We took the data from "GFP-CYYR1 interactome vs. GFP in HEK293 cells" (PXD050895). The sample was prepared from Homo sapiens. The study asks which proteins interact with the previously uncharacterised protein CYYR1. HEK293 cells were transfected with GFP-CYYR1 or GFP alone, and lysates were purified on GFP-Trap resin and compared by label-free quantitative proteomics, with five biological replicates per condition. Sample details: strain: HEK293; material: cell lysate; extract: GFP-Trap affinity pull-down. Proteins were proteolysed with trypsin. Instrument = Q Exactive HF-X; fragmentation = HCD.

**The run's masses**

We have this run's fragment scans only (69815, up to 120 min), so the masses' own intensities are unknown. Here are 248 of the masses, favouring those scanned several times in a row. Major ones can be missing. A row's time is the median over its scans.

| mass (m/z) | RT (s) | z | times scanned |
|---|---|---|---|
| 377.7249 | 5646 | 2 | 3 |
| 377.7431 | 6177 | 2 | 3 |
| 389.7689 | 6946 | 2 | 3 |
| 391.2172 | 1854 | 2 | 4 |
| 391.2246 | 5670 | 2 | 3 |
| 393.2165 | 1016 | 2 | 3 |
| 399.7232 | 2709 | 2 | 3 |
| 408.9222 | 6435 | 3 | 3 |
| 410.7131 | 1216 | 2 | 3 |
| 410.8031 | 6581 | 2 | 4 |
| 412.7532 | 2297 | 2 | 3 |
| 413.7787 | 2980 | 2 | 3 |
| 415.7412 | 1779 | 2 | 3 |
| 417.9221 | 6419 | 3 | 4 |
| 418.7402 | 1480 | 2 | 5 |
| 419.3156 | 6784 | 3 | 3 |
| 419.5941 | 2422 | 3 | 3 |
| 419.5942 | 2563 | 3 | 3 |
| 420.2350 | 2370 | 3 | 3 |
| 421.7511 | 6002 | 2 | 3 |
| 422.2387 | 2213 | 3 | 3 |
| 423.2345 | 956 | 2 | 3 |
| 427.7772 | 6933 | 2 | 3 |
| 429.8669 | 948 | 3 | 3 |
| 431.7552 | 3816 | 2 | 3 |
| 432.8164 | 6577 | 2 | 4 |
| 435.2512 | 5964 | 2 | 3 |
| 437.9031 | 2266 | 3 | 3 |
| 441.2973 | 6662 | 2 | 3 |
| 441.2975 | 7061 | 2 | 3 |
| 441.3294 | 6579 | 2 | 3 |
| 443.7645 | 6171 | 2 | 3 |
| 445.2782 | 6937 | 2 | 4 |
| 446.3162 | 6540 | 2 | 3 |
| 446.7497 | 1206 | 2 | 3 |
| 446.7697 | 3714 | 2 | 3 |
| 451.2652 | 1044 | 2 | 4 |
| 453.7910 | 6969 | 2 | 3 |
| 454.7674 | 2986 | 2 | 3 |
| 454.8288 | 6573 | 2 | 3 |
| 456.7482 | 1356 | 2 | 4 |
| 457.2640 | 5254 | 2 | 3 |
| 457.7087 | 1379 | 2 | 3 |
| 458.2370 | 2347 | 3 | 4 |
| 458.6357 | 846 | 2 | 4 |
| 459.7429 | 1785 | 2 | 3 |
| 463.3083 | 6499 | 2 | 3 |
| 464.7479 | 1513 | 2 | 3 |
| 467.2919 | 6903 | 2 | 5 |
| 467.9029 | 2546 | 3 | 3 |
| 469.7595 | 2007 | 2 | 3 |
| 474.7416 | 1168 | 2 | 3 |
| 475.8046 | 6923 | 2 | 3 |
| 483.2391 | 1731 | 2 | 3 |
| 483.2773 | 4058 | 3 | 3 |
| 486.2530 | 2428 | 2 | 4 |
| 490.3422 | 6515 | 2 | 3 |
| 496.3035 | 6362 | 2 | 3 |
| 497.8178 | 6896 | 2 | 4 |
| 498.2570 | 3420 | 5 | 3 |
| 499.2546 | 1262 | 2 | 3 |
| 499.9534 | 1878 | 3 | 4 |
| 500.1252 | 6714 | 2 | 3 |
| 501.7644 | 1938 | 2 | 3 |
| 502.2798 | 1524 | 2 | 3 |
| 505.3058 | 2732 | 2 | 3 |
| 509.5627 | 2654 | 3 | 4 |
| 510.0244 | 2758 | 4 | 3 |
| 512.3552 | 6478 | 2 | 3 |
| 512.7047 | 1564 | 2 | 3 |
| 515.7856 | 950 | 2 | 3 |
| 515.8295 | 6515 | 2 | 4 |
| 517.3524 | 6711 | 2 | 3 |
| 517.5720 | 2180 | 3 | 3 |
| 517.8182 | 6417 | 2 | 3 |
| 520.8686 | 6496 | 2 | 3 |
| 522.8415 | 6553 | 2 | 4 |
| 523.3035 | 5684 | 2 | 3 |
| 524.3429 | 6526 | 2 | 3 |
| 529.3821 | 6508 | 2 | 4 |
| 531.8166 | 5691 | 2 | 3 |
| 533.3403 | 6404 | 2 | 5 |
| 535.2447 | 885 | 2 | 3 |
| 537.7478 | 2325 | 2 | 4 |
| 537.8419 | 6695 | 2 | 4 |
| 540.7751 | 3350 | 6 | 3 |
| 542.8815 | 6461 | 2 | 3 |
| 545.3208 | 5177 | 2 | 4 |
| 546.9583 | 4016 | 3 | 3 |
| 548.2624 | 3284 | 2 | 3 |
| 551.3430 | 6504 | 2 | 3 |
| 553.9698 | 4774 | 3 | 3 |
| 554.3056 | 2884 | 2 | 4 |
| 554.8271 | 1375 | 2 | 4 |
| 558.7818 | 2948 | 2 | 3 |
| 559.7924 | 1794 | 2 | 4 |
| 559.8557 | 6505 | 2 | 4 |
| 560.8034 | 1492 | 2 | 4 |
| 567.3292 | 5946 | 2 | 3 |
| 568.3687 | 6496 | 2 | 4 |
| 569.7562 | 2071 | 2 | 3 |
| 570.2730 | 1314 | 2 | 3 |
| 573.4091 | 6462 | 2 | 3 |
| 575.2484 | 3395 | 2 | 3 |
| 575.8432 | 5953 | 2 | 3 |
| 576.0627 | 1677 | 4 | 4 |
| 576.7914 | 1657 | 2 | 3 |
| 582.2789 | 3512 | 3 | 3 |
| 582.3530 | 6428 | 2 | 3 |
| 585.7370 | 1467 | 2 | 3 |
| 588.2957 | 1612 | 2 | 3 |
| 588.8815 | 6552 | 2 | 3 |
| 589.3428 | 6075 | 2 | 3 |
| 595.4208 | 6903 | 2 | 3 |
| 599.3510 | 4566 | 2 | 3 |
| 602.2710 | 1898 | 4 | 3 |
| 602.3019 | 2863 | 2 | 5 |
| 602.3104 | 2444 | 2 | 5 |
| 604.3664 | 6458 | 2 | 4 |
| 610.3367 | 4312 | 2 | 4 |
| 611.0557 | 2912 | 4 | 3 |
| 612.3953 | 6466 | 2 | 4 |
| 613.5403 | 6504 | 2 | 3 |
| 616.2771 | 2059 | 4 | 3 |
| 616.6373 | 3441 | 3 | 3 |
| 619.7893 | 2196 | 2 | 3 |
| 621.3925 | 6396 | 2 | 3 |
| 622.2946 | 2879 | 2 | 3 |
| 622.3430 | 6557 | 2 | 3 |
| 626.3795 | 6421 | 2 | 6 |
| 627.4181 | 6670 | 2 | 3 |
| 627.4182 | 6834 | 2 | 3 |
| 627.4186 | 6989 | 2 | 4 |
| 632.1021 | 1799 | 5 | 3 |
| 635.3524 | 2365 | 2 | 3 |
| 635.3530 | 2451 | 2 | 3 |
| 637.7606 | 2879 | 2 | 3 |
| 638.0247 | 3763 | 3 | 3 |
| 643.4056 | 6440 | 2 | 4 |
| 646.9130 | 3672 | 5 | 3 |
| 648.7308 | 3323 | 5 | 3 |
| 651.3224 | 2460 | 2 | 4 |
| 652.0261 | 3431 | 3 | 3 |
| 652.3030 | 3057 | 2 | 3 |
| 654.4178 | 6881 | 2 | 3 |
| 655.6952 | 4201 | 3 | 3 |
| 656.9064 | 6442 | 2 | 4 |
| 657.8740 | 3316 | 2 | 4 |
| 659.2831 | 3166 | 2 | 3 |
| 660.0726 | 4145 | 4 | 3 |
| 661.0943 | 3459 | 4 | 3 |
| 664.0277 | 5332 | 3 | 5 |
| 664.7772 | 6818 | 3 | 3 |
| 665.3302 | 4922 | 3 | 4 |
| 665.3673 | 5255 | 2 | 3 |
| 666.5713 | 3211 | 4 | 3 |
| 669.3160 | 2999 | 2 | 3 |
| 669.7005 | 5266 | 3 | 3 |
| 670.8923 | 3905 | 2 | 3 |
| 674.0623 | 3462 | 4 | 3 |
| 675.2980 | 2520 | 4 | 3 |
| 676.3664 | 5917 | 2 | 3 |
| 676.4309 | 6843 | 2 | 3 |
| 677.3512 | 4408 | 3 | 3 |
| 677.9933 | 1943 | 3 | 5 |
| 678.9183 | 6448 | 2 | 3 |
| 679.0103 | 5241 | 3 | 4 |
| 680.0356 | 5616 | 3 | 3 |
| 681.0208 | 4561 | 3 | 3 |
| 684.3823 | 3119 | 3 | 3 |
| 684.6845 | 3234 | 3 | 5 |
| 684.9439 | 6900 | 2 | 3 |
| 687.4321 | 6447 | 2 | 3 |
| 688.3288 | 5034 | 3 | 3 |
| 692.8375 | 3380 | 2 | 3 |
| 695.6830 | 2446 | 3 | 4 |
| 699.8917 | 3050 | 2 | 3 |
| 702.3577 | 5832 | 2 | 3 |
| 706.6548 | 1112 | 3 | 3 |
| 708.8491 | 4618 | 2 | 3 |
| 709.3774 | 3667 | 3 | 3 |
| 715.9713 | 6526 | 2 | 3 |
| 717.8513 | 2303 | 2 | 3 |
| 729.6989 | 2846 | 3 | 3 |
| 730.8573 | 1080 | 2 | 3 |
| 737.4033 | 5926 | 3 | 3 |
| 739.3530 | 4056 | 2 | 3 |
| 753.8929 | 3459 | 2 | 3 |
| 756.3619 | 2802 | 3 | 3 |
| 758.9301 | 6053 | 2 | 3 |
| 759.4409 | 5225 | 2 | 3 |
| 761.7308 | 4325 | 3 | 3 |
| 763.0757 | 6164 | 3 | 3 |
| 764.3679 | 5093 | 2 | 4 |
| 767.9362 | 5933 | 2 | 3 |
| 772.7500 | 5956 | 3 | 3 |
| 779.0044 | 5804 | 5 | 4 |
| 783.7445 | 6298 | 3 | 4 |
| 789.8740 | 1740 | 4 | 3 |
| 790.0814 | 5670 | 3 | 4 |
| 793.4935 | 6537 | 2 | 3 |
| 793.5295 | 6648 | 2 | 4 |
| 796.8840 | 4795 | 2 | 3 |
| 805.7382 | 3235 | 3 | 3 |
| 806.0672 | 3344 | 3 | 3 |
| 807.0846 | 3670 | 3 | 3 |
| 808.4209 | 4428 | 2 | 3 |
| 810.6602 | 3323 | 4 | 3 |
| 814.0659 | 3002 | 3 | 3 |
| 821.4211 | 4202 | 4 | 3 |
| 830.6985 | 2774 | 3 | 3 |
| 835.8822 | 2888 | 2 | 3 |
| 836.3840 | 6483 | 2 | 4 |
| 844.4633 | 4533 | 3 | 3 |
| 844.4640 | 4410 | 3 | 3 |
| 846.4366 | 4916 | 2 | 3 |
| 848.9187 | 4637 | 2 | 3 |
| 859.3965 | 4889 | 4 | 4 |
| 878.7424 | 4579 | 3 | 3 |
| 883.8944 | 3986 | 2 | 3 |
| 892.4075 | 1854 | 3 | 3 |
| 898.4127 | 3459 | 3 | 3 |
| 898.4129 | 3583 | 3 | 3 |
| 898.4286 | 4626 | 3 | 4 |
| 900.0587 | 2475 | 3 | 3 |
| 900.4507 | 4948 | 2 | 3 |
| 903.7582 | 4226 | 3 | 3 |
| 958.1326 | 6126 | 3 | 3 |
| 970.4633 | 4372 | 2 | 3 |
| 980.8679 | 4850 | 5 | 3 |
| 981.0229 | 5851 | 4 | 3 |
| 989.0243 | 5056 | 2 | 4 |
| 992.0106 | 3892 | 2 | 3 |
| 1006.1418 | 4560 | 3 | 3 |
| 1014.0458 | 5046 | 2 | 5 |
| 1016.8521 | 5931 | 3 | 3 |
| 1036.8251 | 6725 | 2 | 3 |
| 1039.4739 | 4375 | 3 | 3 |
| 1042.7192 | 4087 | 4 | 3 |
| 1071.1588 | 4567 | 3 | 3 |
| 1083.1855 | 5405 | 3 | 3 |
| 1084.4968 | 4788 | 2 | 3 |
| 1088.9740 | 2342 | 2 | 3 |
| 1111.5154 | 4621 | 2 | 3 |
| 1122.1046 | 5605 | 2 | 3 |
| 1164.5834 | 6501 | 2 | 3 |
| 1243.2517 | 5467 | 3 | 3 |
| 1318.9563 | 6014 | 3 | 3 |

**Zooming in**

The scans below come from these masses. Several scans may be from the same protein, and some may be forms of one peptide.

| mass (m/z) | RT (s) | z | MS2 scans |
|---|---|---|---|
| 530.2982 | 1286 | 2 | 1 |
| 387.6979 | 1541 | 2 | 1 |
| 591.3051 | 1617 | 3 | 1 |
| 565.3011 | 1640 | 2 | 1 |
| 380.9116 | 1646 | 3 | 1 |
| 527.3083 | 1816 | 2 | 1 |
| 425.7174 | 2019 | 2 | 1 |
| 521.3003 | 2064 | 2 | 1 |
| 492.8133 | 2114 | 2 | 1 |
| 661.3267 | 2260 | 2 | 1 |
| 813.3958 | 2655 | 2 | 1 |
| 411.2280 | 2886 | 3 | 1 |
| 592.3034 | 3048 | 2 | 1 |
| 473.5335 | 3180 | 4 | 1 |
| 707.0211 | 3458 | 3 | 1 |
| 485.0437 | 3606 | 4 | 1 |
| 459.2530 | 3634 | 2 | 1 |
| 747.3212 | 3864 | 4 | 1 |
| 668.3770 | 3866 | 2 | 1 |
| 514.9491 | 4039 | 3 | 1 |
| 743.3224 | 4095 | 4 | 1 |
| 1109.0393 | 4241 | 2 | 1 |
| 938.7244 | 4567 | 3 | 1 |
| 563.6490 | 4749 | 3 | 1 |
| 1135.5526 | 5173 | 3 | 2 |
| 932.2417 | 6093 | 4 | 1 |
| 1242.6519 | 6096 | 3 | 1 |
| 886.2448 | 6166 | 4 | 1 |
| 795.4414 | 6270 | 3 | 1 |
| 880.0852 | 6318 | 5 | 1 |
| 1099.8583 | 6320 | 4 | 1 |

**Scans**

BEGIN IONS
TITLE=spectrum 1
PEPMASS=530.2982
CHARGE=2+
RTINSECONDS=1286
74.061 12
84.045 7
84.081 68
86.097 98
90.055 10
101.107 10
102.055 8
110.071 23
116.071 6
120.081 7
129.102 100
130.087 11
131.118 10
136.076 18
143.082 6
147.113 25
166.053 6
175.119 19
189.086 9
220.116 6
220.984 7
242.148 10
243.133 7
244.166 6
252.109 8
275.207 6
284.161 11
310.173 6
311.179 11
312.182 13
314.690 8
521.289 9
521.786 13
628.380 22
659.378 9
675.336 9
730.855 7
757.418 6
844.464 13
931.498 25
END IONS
Suggested sequence: KSGQLNLSGR (90%)
From: Leucine-rich repeat-containing protein 40 (LRRC40, Q9H9A6)
Peaks accounted for: {"imm(Q-17)": 84.045, "imm(K-17)": 84.081, "imm(L/I)": 86.097, "a1": 101.107, "y1": 175.119, "prec-18(2+)": 521.289, "prec-17(2+)": 521.786, "y6": 659.378, "y8": 844.464, "y9": 931.498}

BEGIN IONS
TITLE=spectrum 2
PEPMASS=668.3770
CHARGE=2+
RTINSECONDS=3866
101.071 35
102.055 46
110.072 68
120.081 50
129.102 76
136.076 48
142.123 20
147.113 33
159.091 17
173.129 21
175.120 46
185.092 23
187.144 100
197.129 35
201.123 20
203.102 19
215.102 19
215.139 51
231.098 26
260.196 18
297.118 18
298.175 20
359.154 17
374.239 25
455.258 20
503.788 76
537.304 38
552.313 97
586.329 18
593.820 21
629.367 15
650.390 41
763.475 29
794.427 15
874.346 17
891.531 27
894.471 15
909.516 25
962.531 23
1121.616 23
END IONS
Suggested sequence: LTTEQILYNIK (99%)
From: Akirin-2 (AKIRIN2, Q53H80)
Peaks accounted for: {"imm(Q)": 101.071, "imm(E)": 102.055, "y1-18": 129.102, "imm(Y)": 136.076, "y1": 147.113, "internal TT-18": 185.092, "a2": 187.144, "b2-18": 197.129, "internal TT": 203.102, "b2": 215.139, "internal TE": 231.098, "y2": 260.196, "b3-18": 298.175, "internal TEQ": 359.154, "y3": 374.239, "y4": 537.304, "y9-18(2+)": 552.313, "y5": 650.390, "y6": 763.475, "y7": 891.531, "b8": 962.531, "y9": 1121.616}

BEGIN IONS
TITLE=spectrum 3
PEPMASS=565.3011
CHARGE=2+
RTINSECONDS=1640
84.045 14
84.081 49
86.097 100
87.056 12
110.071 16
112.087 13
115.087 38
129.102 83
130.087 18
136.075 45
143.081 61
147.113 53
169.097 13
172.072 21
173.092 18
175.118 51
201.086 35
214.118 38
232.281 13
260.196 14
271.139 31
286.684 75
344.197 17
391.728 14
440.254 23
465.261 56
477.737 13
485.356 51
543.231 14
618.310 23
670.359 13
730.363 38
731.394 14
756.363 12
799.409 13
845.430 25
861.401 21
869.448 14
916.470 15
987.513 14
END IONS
Suggested sequence: AAAEAAAEAKAR (60%); another sequence or form (40%)
From: Melanoma-associated antigen D2 (MAGED2, Q9UNF1), if the peptide is right
Peaks accounted for: {"imm(E-18)": 84.045, "imm(K-17)": 84.081, "imm(R-17)": 112.087, "a2": 115.087, "b2": 143.081, "y1": 175.118, "b3": 214.118, "b9": 756.363, "y9": 916.470, "y10": 987.513}

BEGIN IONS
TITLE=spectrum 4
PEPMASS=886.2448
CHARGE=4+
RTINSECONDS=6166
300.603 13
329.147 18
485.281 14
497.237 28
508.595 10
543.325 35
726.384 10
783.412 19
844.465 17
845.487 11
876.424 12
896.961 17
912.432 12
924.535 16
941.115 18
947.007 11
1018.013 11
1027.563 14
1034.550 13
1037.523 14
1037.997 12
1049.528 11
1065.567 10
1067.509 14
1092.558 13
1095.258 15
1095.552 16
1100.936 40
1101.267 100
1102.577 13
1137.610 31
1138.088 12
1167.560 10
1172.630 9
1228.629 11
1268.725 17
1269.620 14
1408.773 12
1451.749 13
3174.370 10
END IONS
Suggested sequence: LQSLTDDLRLLPALTVLDIHDNQLTSLPSAIR (60%); another sequence or form (40%)
From: Leucine-rich repeat-containing protein 40 (LRRC40, Q9H9A6), if the peptide is right
Peaks accounted for: {"y5": 543.325, "y13(2+)": 726.384, "y30(3+)": 1100.936, "y30(3+) iso1": 1101.267, "y21(2+)": 1137.610, "b11": 1268.725, "y13": 1451.749}

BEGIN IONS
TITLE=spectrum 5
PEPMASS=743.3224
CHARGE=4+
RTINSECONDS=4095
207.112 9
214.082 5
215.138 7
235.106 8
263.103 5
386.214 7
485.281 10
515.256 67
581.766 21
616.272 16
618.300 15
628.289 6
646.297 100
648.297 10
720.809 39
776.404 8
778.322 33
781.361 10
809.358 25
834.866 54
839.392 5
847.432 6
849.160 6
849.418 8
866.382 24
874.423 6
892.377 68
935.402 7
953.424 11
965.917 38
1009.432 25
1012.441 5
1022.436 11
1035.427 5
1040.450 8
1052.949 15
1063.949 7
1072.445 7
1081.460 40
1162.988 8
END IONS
Suggested sequence: RSAAEMYGSSFDLDYDFQRDYYDR (99%)
From: a variant or close relative of Heterogeneous nuclear ribonucleoproteins C1/C2 (HNRNPC, P07910)
Peaks accounted for: {"internal SF-28": 207.112, "internal SF": 235.106, "internal FD": 263.103, "b4": 386.214, "b5": 515.256, "y8(2+)": 581.766, "y4": 616.272, "a6": 618.300, "b6-18": 628.289, "b6": 646.297, "y10(2+)": 720.809, "y11(2+)": 778.322, "a7": 781.361, "b7": 809.358, "y12(2+)": 834.866, "b8": 866.382, "y13(2+)": 892.377, "b9-18": 935.402, "b9": 953.424, "y14(2+)": 965.917, "y15(2+)": 1009.432, "b10-18": 1022.436, "b10": 1040.450, "y16(2+)": 1052.949, "y17-18(2+)": 1072.445, "y17(2+)": 1081.460, "y18(2+)": 1162.988}

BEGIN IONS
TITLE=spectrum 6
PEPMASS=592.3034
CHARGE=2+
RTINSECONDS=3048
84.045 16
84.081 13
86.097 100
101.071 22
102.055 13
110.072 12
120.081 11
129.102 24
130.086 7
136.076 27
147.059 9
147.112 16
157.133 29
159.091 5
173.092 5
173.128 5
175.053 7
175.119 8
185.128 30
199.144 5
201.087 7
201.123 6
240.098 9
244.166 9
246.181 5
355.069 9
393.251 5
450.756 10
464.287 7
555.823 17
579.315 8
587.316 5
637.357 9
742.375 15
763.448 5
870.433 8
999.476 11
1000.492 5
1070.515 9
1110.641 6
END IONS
Suggested sequence: LAEQYDAFVK (99%)
From: Akirin-2 (AKIRIN2, Q53H80)
Peaks accounted for: {"imm(E-18)": 84.045, "imm(K-17)": 84.081, "imm(L/I)": 86.097, "imm(Q)": 101.071, "imm(E)": 102.055, "imm(F)": 120.081, "y1-18": 129.102, "y1-17": 130.086, "imm(Y)": 136.076, "y1": 147.112, "a2": 157.133, "internal AE-28": 173.092, "b2": 185.128, "internal AE": 201.087, "y2": 246.181, "y3": 393.251, "y4": 464.287, "y5": 579.315, "y6": 742.375, "y7": 870.433, "y8": 999.476, "y9": 1070.515}

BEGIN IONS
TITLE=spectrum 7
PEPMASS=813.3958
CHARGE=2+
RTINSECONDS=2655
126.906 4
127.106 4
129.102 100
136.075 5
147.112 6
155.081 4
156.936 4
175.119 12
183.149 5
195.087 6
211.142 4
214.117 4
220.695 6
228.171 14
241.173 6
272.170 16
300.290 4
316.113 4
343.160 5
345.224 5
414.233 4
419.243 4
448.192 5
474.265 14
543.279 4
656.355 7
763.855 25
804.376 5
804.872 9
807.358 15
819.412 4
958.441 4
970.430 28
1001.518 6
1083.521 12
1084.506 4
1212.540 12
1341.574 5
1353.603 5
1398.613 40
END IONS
Suggested sequence: VKGEEIYSMDEGIR (99%)
From: Importin-9 (IPO9, Q96P70)
Peaks accounted for: {"imm(Y)": 136.075, "y1": 175.119, "b2-17": 211.142, "b2": 228.171, "internal GEE": 316.113, "y3": 345.224, "b4": 414.233, "y4": 474.265, "b5": 543.279, "b6": 656.355, "y13(2+)": 763.855, "prec-18(2+)": 804.376, "prec-17(2+)": 804.872, "y7": 807.358, "b7": 819.412, "y8": 970.430, "y9": 1083.521, "y10": 1212.540, "y11": 1341.574, "y12": 1398.613}

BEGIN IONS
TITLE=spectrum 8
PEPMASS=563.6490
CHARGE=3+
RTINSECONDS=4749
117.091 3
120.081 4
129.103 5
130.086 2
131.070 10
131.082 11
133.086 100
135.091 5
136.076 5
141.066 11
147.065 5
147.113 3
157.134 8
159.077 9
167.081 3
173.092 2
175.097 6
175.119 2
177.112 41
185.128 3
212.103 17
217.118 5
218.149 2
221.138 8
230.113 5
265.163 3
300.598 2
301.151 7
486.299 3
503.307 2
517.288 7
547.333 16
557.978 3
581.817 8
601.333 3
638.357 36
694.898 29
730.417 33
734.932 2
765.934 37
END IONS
Suggested sequence: GTAAILEYLRDRIPT (99%)
From: Leucine-rich repeat-containing protein 40 (LRRC40, Q9H9A6)
Peaks accounted for: {"a2": 131.082, "imm(Y)": 136.076, "b2-18": 141.066, "internal AI-28": 157.134, "b2": 159.077, "internal TA": 173.092, "internal AI": 185.128, "b3-18": 212.103, "y2": 217.118, "b3": 230.113, "b4": 301.151, "y4": 486.299, "y8(2+)": 517.288, "prec-17(3+)": 557.978, "y9(2+)": 581.817, "y5": 601.333, "y10(2+)": 638.357, "y11(2+)": 694.898, "y12(2+)": 730.417, "y13(2+)": 765.934}

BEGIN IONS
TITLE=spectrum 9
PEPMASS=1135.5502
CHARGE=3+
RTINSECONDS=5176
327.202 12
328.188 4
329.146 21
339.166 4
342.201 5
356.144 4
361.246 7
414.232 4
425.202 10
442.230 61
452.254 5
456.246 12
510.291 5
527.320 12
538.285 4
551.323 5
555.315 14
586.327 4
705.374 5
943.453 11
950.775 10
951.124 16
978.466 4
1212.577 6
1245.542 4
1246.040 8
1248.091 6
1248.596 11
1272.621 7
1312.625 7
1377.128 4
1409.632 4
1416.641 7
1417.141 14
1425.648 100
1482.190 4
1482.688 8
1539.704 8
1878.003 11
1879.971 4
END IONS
Suggested sequence: INVDIPEEANQNLSFGATERWWEQTDLTK (90%)
From: Leucine-rich repeat-containing protein 40 (LRRC40, Q9H9A6)
Peaks accounted for: {"b3": 327.202, "internal VDI": 328.188, "internal NVD": 329.146, "internal PEE": 356.144, "y3": 361.246, "a4": 414.232, "b4-17": 425.202, "b4": 442.230, "a5": 527.320, "b5-17": 538.285, "b5": 555.315, "y6": 705.374, "y20(2+)": 1212.577, "y21(2+)": 1248.091, "y21(2+) iso1": 1248.596, "y22(2+)": 1312.625, "y23(2+)": 1377.128, "y24-18(2+)": 1416.641, "y24-17(2+)": 1417.141, "y24(2+)": 1425.648, "y25(2+)": 1482.190, "y25(2+) iso1": 1482.688, "y26(2+)": 1539.704}

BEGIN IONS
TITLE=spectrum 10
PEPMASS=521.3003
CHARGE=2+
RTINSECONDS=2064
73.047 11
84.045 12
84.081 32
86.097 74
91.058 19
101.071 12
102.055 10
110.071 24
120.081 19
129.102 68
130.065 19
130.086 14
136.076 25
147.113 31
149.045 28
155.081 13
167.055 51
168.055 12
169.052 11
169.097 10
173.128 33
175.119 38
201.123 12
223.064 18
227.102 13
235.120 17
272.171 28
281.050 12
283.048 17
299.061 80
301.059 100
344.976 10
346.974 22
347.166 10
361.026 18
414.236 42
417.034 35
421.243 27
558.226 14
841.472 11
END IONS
Suggested sequence: SLPAQEAVVK (60%); another sequence or form (40%)
From: Copper-transporting ATPase 2 (ATP7B, P35670), if the peptide is right
Peaks accounted for: {"imm(E-18)": 84.045, "imm(K-17)": 84.081, "imm(L/I)": 86.097, "imm(Q)": 101.071, "imm(E)": 102.055, "y1-18": 129.102, "y1-17": 130.086, "y1": 147.113, "a2": 173.128, "b2": 201.123, "y8(2+)": 421.243, "y8": 841.472}

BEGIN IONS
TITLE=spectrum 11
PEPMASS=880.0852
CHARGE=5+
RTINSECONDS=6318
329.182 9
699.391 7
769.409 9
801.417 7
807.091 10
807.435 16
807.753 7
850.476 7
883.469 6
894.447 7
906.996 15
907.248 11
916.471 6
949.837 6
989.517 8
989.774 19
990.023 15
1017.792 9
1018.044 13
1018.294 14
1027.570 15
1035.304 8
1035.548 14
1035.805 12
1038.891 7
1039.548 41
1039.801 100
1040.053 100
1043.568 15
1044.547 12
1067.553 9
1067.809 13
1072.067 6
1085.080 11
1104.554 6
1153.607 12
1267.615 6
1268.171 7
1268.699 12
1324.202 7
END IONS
Suggested sequence: LQSLTDDLRLLPALTVLDIHDNQLTSLPSAIRELENLQK (60%); another sequence or form (40%)
From: Leucine-rich repeat-containing protein 40 (LRRC40, Q9H9A6), if the peptide is right
Peaks accounted for: {"b3": 329.182, "y12(2+)": 699.391, "y20(3+)": 769.409, "y21(3+)": 807.091, "y25(3+)": 949.837, "y18(2+)": 1027.570, "y28(3+)": 1043.568, "y19(2+)": 1085.080, "y20(2+)": 1153.607, "y23(2+)": 1324.202}

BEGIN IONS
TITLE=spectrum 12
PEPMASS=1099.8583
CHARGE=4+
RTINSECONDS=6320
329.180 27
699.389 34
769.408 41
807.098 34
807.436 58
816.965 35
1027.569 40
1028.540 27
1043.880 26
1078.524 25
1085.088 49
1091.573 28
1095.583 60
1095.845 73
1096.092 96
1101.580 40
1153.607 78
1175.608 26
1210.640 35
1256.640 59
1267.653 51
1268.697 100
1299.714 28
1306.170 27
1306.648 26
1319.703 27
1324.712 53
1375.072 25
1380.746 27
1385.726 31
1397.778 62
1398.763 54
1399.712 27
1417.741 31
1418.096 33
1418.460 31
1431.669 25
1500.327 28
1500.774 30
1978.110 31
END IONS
Suggested sequence: LQSLTDDLRLLPALTVLDIHDNQLTSLPSAIRELENLQK (60%); another sequence or form (40%)
From: Leucine-rich repeat-containing protein 40 (LRRC40, Q9H9A6), if the peptide is right
Peaks accounted for: {"b3": 329.180, "y12(2+)": 699.389, "y20(3+)": 769.408, "y21(3+)": 807.098, "y21(3+) iso1": 807.436, "b15-18(2+)": 816.965, "y18(2+)": 1027.569, "y19(2+)": 1085.088, "prec-17(4+)": 1095.583, "y20(2+)": 1153.607, "y22(2+)": 1267.653, "b11": 1268.697, "y12-17": 1380.746, "y12": 1397.778, "b27(2+)": 1500.327, "b18": 1978.110}

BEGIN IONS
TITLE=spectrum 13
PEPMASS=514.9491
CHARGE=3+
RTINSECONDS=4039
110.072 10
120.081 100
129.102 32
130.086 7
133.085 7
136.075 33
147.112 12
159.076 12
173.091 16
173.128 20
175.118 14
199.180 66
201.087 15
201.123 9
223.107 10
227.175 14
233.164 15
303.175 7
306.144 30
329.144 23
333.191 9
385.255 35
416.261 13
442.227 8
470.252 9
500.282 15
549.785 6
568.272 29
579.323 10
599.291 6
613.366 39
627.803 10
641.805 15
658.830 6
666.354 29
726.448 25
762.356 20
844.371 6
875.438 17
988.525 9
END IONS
Suggested sequence: LIAEQLLYEHWK (99%)
From: Trichoplein keratin filament-binding protein (TCHP, Q9BT92)
Peaks accounted for: {"imm(H)": 110.072, "y1-18": 129.102, "y1-17": 130.086, "imm(Y)": 136.075, "y1": 147.112, "a2": 199.180, "b2": 227.175, "internal AEQ": 329.144, "y2": 333.191, "internal IAEQ": 442.227, "y3": 470.252, "y8-18(2+)": 549.785, "y4": 599.291, "y10(2+)": 658.830, "y5": 762.356, "y6": 875.438, "y7": 988.525}

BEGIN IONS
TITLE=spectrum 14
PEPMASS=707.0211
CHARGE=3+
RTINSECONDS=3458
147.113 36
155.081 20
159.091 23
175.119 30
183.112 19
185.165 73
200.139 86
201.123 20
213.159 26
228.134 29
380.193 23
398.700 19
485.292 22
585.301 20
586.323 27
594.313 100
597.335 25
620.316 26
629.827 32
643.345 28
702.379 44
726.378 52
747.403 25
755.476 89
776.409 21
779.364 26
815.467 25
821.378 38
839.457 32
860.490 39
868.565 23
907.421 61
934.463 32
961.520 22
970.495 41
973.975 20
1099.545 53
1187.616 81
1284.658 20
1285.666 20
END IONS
Suggested sequence: ELHVGENQIEMLEAEHLK (99%)
From: Leucine-rich repeat-containing protein 40 (LRRC40, Q9H9A6)
Peaks accounted for: {"y1": 147.113, "b3": 380.193, "y5": 597.335, "y6": 726.378, "b7": 779.364, "y7": 839.457, "b8": 907.421, "y8": 970.495, "y9": 1099.545}

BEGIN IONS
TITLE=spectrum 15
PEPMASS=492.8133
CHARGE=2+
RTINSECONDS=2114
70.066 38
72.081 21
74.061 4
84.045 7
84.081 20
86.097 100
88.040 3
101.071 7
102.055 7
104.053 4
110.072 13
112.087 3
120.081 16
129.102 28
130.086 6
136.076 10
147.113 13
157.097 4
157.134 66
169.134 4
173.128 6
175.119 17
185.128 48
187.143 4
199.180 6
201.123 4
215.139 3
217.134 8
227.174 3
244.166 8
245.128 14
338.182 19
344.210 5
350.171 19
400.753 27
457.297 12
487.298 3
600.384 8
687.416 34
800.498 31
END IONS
Suggested sequence: ALLSLRSPK (99%)
From: Melanoma-associated antigen D2 (MAGED2, Q9UNF1)
Peaks accounted for: {"imm(P)": 70.066, "imm(K-17)": 84.081, "imm(L/I)": 86.097, "imm(R-17)": 112.087, "y1-18": 129.102, "y1-17": 130.086, "y1": 147.113, "a2": 157.134, "internal LS-28": 173.128, "b2": 185.128, "internal LL-28": 199.180, "internal LS": 201.123, "internal LL": 227.174, "y2": 244.166, "y6(2+)": 344.210, "y7(2+)": 400.753, "y8(2+)": 457.297, "y4": 487.298, "y5": 600.384, "y6": 687.416, "y7": 800.498}

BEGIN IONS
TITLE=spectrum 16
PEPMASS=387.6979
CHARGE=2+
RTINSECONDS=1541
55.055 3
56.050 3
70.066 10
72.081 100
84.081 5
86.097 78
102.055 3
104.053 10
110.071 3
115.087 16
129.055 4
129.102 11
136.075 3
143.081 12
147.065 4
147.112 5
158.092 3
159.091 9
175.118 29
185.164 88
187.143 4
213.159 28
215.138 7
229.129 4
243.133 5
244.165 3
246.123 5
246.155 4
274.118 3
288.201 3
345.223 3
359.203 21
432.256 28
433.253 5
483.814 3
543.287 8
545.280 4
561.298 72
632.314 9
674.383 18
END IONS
Suggested sequence: AASWPSR (95%)
From: Copper-transporting ATPase 2 (ATP7B, P35670)
Peaks accounted for: {"imm(P)": 70.066, "a2": 115.087, "b2": 143.081, "y1-17": 158.092, "imm(W)": 159.091, "y1": 175.118, "y3": 359.203, "y4": 545.280, "y5": 632.314}

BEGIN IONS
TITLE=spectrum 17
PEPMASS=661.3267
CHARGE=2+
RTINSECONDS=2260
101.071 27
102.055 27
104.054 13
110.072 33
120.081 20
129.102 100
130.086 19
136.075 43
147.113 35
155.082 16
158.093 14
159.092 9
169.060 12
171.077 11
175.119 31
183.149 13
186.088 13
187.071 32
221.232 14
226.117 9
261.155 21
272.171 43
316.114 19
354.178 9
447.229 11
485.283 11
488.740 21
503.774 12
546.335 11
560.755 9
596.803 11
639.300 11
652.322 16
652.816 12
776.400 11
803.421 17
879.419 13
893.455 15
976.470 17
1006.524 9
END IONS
Suggested sequence: (ac)-SGELSNRFQGGK (99%)
From: Allograft inflammatory factor 1-like (AIF1L, Q9BQI0)
Peaks accounted for: {"imm(Q)": 101.071, "a1": 102.055, "imm(F)": 120.081, "y1-18": 129.102, "y1-17": 130.086, "y1": 147.113, "b2-18": 169.060, "b2": 187.071, "y3": 261.155, "b3": 316.114, "y8(2+)": 447.229, "y9(2+)": 503.774, "y11(2+)": 596.803, "prec-18(2+)": 652.322, "prec-17(2+)": 652.816, "y8": 893.455}

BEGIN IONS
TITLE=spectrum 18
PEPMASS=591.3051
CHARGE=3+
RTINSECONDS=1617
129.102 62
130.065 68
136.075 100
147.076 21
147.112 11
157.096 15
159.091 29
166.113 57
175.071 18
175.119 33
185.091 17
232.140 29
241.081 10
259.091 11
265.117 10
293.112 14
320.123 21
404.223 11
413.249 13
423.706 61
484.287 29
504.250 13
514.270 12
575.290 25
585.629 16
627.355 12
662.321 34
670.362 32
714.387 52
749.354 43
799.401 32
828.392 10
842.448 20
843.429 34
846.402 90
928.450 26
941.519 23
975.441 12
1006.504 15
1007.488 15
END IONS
Suggested sequence: RTQQIQEELEADRR (90%)
From: Trichoplein keratin filament-binding protein (TCHP, Q9BT92)
Peaks accounted for: {"y2(2+)": 166.113, "y1": 175.119, "b4": 514.270, "prec-17(3+)": 585.629, "b5": 627.355, "b13(2+)": 799.401}
Probable second peptide in the scan: KAAAAAWEEPSSGNGTAR, 3+, precursor 591.96. Ions: y4 404.223, b5 413.249, b6 484.287, y6 575.290, y7 662.321, b7 670.362, y8 749.354, y9 846.402, b9 928.450, y10 975.441

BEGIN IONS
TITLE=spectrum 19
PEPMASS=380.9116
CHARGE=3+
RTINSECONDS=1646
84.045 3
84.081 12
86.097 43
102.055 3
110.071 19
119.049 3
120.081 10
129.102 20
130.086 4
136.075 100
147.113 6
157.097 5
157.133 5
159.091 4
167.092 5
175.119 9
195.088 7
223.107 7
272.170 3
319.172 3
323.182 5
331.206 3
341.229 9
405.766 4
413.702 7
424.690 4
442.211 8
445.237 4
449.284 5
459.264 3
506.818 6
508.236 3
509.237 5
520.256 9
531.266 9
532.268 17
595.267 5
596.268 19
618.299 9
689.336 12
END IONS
Suggested sequence: RALLSLRSPK (90%)
From: Melanoma-associated antigen D2 (MAGED2, Q9UNF1)
Peaks accounted for: {"imm(K-17)": 84.081, "imm(L/I)": 86.097, "y1-18": 129.102, "y1-17": 130.086, "y1": 147.113, "y3-18(2+)": 157.097, "b3": 341.229, "b7(2+)": 405.766, "b8(2+)": 449.284}

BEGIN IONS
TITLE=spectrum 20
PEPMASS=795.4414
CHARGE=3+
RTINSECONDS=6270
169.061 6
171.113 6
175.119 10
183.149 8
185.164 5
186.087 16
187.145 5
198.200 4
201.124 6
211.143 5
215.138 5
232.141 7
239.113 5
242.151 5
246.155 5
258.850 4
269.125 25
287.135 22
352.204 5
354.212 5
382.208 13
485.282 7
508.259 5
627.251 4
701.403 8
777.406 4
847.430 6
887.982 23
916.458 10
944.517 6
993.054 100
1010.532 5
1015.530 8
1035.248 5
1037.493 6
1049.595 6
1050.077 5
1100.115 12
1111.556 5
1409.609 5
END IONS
Suggested sequence: GQTLPLGFMVNLLALDGLREAR (90%)
From: SAC3 domain-containing protein 1 (SAC3D1, A6NKF1)
Peaks accounted for: {"b2-17": 169.061, "internal LG": 171.113, "y1": 175.119, "internal LP-28": 183.149, "b2": 186.087, "internal TL-28": 187.145, "internal LP": 211.143, "internal TL": 215.138, "y2": 246.155, "b3-18": 269.125, "b3": 287.135, "b4-18": 382.208, "y6": 701.403, "y16(2+)": 887.982, "y17(2+)": 944.517, "y18(2+)": 993.054, "y19(2+)": 1049.595, "y20(2+)": 1100.115}

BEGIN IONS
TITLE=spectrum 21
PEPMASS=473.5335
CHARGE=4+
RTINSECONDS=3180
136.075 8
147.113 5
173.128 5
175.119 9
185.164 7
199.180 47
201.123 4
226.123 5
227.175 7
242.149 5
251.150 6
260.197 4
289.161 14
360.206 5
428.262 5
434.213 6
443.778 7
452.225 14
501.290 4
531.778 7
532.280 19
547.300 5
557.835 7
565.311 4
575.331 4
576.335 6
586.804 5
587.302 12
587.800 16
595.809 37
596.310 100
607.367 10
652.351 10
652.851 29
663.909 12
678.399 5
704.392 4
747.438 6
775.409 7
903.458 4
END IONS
Suggested sequence: HLNSILVLDLRDNKLK (99%)
From: Leucine-rich repeat-containing protein 40 (LRRC40, Q9H9A6)
Peaks accounted for: {"y1": 147.113, "b2": 251.150, "y2": 260.197, "b4-18": 434.213, "y7(2+)": 443.778, "b4": 452.225, "y8(2+)": 501.290, "b5-18": 547.300, "y9(2+)": 557.835, "b5": 565.311, "y10(2+)": 607.367, "y11(2+)": 663.909, "b6": 678.399}

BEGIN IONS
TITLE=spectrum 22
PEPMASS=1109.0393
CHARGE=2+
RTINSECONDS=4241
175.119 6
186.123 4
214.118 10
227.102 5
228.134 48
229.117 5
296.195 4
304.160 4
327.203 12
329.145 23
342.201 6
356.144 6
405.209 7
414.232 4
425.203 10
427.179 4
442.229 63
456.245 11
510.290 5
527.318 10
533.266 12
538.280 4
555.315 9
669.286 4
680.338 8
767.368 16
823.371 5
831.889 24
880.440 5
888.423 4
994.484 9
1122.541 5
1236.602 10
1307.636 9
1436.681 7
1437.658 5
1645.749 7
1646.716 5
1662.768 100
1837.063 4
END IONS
Against scan 9, this peptide measures about 1187.56 Da lighter. The peaks in common include scan 9's b3, b4 and b5. Shifted by that mass, divided by the ion's charge: that scan's y25(2+) to 888.423 (y16(2+) here).
Suggested sequence: INVDIPEEANQNLSFGATER (99%)
From: Leucine-rich repeat-containing protein 40 (LRRC40, Q9H9A6)
Peaks accounted for: {"y1": 175.119, "internal NV-28": 186.123, "internal NV": 214.118, "internal PE": 227.102, "b2": 228.134, "internal DI": 229.117, "y2": 304.160, "b3": 327.203, "internal NVD": 329.145, "internal PEE": 356.144, "y3": 405.209, "a4": 414.232, "b4-17": 425.203, "internal PEEA": 427.179, "b4": 442.229, "a5": 527.318, "y5": 533.266, "b5-17": 538.280, "b5": 555.315, "internal PEEANQ": 669.286, "y6": 680.338, "y7": 767.368, "y15-17(2+)": 823.371, "y15(2+)": 831.889, "y8": 880.440, "y16(2+)": 888.423, "y9": 994.484, "y10": 1122.541, "y11": 1236.602, "y12": 1307.636, "y13": 1436.681, "y15-17": 1645.749, "y15": 1662.768}

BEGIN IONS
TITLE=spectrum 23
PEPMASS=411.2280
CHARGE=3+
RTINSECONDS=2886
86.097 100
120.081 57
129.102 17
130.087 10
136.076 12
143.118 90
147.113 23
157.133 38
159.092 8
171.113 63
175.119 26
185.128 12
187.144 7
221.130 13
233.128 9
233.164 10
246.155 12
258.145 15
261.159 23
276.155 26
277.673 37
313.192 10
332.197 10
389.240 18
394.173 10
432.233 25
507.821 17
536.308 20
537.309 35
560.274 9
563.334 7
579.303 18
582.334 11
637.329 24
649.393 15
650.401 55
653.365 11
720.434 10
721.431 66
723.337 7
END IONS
Suggested sequence: ASRGPIAFWAR (99%)
From: Melanoma-associated antigen D2 (MAGED2, Q9UNF1)
Peaks accounted for: {"imm(L/I)": 86.097, "imm(F)": 120.081, "imm(W)": 159.092, "y1": 175.119, "y2": 246.155, "internal IAF": 332.197, "y3": 432.233, "y4": 579.303, "b6": 582.334, "b7": 653.365}

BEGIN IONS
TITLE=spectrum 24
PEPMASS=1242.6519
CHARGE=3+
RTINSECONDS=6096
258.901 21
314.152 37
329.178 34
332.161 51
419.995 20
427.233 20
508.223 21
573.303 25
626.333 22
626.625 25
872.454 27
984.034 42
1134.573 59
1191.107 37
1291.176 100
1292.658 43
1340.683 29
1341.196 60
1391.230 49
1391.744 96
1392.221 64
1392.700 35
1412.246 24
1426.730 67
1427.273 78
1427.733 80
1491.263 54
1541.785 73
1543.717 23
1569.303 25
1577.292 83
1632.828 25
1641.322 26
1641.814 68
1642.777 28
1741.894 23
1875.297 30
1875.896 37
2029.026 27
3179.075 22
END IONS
Suggested sequence: LMSLQATEATVVTLGEDNLIIREEQVPMELVQR (90%)
From: Copper-transporting ATPase 2 (ATP7B, P35670)
Peaks accounted for: {"b3-18": 314.152, "internal SLQ": 329.178, "b3": 332.161, "b4-18": 427.233, "b5": 573.303, "b6-18": 626.333, "y7": 872.454, "y16(2+)": 984.034, "y19(2+)": 1134.573, "y20(2+)": 1191.107, "y22(2+)": 1291.176, "y23(2+)": 1340.683, "y24(2+)": 1391.230, "y25(2+)": 1426.730, "b26(2+)": 1427.733, "y26(2+)": 1491.263, "b28(2+)": 1541.785, "y28(2+)": 1577.292, "y29-17(2+)": 1632.828, "y29(2+)": 1641.322, "y29(2+) iso1": 1641.814}

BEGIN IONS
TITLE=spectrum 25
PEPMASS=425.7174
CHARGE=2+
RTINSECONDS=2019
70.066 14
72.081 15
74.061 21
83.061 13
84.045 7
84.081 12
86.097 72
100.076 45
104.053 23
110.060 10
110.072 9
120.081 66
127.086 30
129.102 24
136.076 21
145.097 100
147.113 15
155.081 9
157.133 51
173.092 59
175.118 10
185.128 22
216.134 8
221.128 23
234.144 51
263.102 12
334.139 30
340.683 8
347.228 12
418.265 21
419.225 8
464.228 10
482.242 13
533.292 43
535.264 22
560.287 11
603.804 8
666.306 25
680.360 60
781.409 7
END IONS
Suggested sequence: ALMASMAR (99%)
From: Melanoma-associated antigen D2 (MAGED2, Q9UNF1)
Peaks accounted for: {"imm(L/I)": 86.097, "imm(M)": 104.053, "a2": 157.133, "y1": 175.118, "b2": 185.128, "y4": 464.228, "y5": 535.264, "y6": 666.306}

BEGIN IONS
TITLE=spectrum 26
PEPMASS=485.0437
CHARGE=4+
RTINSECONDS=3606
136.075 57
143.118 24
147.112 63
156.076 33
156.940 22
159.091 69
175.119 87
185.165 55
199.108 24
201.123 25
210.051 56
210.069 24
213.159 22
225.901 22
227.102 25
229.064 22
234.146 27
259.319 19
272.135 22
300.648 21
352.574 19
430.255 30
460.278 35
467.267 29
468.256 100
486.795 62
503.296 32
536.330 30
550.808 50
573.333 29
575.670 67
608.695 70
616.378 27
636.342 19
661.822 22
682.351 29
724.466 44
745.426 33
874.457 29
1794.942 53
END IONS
Suggested sequence: IVIRELLPNGLRESISK (90%)
From: Importin-9 (IPO9, Q96P70)
Peaks accounted for: {"y1": 147.112, "a2": 185.165, "b2": 213.159, "y2": 234.146, "y10(2+)": 550.808, "y15(3+)": 575.670, "y16(3+)": 608.695, "b6": 724.466}

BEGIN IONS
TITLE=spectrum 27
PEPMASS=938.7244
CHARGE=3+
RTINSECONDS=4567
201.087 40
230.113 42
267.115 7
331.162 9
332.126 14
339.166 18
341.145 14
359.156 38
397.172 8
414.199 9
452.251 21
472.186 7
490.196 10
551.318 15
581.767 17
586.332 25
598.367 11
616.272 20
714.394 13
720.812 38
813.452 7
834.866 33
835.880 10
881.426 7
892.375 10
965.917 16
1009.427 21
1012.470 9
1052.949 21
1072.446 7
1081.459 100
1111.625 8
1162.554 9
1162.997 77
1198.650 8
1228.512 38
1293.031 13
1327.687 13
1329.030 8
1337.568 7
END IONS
Against scan 5, the neutral mass is about 156.11 Da lighter. Shared peaks include that scan's y10(2+), y12(2+), y13(2+), y14(2+), y15(2+), y16(2+), y17(2+) and y18(2+). Shifted by that mass: that scan's b5 to 359.156 (b4 here), b6 to 490.196 (b5 here).
Suggested sequence: SAAEMYGSSFDLDYDFQRDYYDR (99%)
From: a variant or close relative of Heterogeneous nuclear ribonucleoproteins C1/C2 (HNRNPC, P07910)
Peaks accounted for: {"internal AE": 201.087, "b3": 230.113, "a4": 331.162, "internal AEM": 332.126, "b4-18": 341.145, "b4": 359.156, "b5-18": 472.186, "b5": 490.196, "y8(2+)": 581.767, "y4": 616.272, "y10(2+)": 720.812, "y12(2+)": 834.866, "y13(2+)": 892.375, "y14(2+)": 965.917, "y15(2+)": 1009.427, "y16(2+)": 1052.949, "y17-18(2+)": 1072.446, "y17(2+)": 1081.459, "y18(2+)": 1162.997, "y19(2+)": 1228.512, "y20(2+)": 1293.031}

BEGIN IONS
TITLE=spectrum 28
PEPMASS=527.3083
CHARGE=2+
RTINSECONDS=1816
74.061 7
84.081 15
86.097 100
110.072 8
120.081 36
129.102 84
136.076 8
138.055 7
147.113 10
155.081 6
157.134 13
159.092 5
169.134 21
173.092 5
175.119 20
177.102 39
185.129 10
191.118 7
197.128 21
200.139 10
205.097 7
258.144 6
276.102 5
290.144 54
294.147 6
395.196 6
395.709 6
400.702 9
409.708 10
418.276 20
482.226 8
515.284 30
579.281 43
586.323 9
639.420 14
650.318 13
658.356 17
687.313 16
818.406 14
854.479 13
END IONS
Suggested sequence: AKPVPWVEK (55%); another sequence or form (45%)
From: Replication factor C subunit 4 (RFC4, P35249), if the peptide is right
Peaks accounted for: {"imm(K-17)": 84.081, "y1-18": 129.102, "y1": 147.113, "imm(W)": 159.092, "b2": 200.139, "y2-18": 258.144, "y5": 658.356, "y7": 854.479}
Probable second peptide in the scan: M(ox)QKEITALAPSTM(ox)K, 3+, precursor 527.61. Ions: b2 276.102, y2 294.147, y3 395.196, y4 482.226, y5 579.281, y6 650.318, b7 818.406

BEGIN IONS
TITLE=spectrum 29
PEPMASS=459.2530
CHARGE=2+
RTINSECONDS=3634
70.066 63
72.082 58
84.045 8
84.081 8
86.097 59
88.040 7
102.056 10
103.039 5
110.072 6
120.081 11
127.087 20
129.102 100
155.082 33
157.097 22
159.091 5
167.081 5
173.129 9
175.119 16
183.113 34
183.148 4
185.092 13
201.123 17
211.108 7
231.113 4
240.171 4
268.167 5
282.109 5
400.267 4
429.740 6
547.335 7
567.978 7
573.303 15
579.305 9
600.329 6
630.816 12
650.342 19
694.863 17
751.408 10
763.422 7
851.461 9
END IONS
Relative to scan 23, the neutral mass is about 314.17 Da lighter. The peaks in common include that scan's y1 and y4. Moved by the same mass: scan 23's b6 to 268.167 (b3 here).
Suggested sequence: GPIAFWAR (99%)
From: Melanoma-associated antigen D2 (MAGED2, Q9UNF1)
Peaks accounted for: {"imm(P)": 70.066, "imm(L/I)": 86.097, "imm(F)": 120.081, "a2": 127.087, "b2": 155.082, "imm(W)": 159.091, "y1": 175.119, "a3": 240.171, "b3": 268.167, "y4": 579.305, "y5": 650.342, "y6": 763.422}

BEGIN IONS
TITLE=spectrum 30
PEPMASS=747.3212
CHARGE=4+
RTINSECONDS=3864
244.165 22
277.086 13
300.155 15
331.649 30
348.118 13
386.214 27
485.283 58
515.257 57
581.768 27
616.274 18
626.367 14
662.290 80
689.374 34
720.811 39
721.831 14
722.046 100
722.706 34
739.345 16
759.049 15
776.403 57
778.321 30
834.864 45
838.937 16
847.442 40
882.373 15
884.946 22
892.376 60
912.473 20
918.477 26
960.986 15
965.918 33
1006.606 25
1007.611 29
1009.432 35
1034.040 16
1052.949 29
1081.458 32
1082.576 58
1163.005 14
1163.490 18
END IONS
Against scan 5, the neutral mass is about 16.00 Da heavier. The peaks in common include that scan's y11(2+), y12(2+), y13(2+), y14(2+), y15(2+), y16(2+), y17(2+) and y18(2+). Moved by the same mass: scan 5's b6 to 662.290, b8 to 882.373.
Suggested sequence: RSAAEM(ox)YGSSFDLDYDFQRDYYDR (99%)
From: a variant or close relative of Heterogeneous nuclear ribonucleoproteins C1/C2 (HNRNPC, P07910)
Peaks accounted for: {"internal EM(ox)": 277.086, "b6(2+)": 331.649, "b4": 386.214, "b5": 515.257, "y8(2+)": 581.768, "y4": 616.274, "b6": 662.290, "y10(2+)": 720.811, "y11(2+)": 778.321, "y12(2+)": 834.864, "b8": 882.373, "y13(2+)": 892.376, "y14(2+)": 965.918, "y15(2+)": 1009.432, "y16(2+)": 1052.949, "y17(2+)": 1081.458, "y18(2+)": 1163.005}

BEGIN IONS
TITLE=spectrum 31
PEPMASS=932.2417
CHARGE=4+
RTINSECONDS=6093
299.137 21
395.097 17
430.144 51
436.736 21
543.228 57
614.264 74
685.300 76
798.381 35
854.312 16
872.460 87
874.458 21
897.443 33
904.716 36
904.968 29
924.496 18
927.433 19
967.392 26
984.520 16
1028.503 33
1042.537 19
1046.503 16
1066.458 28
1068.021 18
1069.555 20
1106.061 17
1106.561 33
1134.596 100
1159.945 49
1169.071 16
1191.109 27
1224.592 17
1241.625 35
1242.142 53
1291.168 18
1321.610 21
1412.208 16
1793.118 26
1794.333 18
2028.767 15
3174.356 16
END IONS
The same neutral mass as scan 24, at another charge and at about the same time. Recurring here: that scan's y7, y19(2+), y20(2+) and y22(2+).
Suggested sequence: LMSLQATEATVVTLGEDNLIIREEQVPMELVQR (60%); another sequence or form (40%)
From: Copper-transporting ATPase 2 (ATP7B, P35670), if the peptide is right
Peaks accounted for: {"y7(2+)": 436.736, "y7": 872.460, "b9-18": 927.433, "b10-18": 1028.503, "b10": 1046.503, "y18(2+)": 1106.061, "y18(2+) iso1": 1106.561, "y19(2+)": 1134.596, "y20(2+)": 1191.109, "y21(2+)": 1241.625, "y22(2+)": 1291.168}

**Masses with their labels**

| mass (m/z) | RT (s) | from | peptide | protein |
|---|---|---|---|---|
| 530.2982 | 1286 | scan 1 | KSGQLNLSGR | LRRC40 |
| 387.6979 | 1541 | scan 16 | AASWPSR | ATP7B |
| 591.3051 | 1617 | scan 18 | RTQQIQEELEADRR | TCHP |
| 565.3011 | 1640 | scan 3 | AAAEAAAEAKAR (uncertain) | MAGED2, if the peptide is right |
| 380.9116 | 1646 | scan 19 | RALLSLRSPK | MAGED2 |
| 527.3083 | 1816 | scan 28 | AKPVPWVEK (uncertain) | RFC4, if the peptide is right |
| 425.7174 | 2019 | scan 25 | ALMASMAR | MAGED2 |
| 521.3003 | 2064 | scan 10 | SLPAQEAVVK (uncertain) | ATP7B, if the peptide is right |
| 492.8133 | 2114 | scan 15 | ALLSLRSPK | MAGED2 |
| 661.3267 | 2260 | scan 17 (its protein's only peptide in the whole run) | (ac)-SGELSNRFQGGK | AIF1L (rests on one peptide) |
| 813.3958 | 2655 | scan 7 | VKGEEIYSMDEGIR | IPO9 |
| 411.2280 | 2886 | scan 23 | ASRGPIAFWAR | MAGED2 |
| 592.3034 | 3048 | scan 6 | LAEQYDAFVK | AKIRIN2 |
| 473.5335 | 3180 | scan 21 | HLNSILVLDLRDNKLK | LRRC40 |
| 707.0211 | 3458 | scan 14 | ELHVGENQIEMLEAEHLK | LRRC40 |
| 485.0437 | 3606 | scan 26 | IVIRELLPNGLRESISK | IPO9 |
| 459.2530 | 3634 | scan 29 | GPIAFWAR | MAGED2 |
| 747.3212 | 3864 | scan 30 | RSAAEM(ox)YGSSFDLDYDFQRDYYDR | a variant or close relative of HNRNPC |
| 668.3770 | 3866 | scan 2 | LTTEQILYNIK | AKIRIN2 |
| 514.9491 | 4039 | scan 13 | LIAEQLLYEHWK | TCHP |
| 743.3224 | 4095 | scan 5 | RSAAEMYGSSFDLDYDFQRDYYDR | a variant or close relative of HNRNPC |
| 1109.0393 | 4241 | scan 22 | INVDIPEEANQNLSFGATER | LRRC40 |
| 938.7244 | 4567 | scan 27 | SAAEMYGSSFDLDYDFQRDYYDR | a variant or close relative of HNRNPC |
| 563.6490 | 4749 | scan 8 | GTAAILEYLRDRIPT | LRRC40 |
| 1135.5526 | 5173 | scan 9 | INVDIPEEANQNLSFGATERWWEQTDLTK | LRRC40 |
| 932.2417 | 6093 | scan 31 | LMSLQATEATVVTLGEDNLIIREEQVPMELVQR (uncertain) | ATP7B, if the peptide is right |
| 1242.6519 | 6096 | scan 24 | LMSLQATEATVVTLGEDNLIIREEQVPMELVQR | ATP7B |
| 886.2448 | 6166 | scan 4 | LQSLTDDLRLLPALTVLDIHDNQLTSLPSAIR (uncertain) | LRRC40, if the peptide is right |
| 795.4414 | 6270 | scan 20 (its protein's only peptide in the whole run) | GQTLPLGFMVNLLALDGLREAR | SAC3D1 (rests on one peptide) |
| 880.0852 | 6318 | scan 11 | LQSLTDDLRLLPALTVLDIHDNQLTSLPSAIRELENLQK (uncertain) | LRRC40, if the peptide is right |
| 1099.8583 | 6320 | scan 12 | LQSLTDDLRLLPALTVLDIHDNQLTSLPSAIRELENLQK (uncertain) | LRRC40, if the peptide is right |

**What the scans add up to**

- Scans 1, 8, 9, 14, 21 and 22: 6 peptides of Leucine-rich repeat-containing protein 40 (LRRC40, Q9H9A6). These scans cover residues 37-46, 58-86, 269-302 and 588-602 of its 602 residues. Scans 4, 11 and 12 may belong here too.
- Scans 2 and 6: 2 peptides of Akirin-2 (AKIRIN2, Q53H80). These scans cover residues 76-86 and 175-184 of its 203 residues.
- Scans 5, 27 and 30: 2 peptides of Heterogeneous nuclear ribonucleoproteins C1/C2 (HNRNPC, P07910) or of its close relatives.
- Scans 7 and 26: 2 peptides of Importin-9 (IPO9, Q96P70). These scans cover residues 107-123 and 883-896 of its 1041 residues.
- Scans 13 and 18: 2 peptides of Trichoplein keratin filament-binding protein (TCHP, Q9BT92). These scans cover residues 133-144 and 285-298 of its 498 residues.
- Scans 15, 19, 23, 25 and 29: 5 peptides of Melanoma-associated antigen D2 (MAGED2, Q9UNF1). These scans cover residues 208-215, 217-227 and 240-249 of its 606 residues. Scan 3 may belong here too.
- Scans 16 and 24: 2 peptides of Copper-transporting ATPase 2 (ATP7B, P35670). These scans cover residues 130-136 and 795-827 of its 1465 residues. Scans 10 and 31 may belong here too.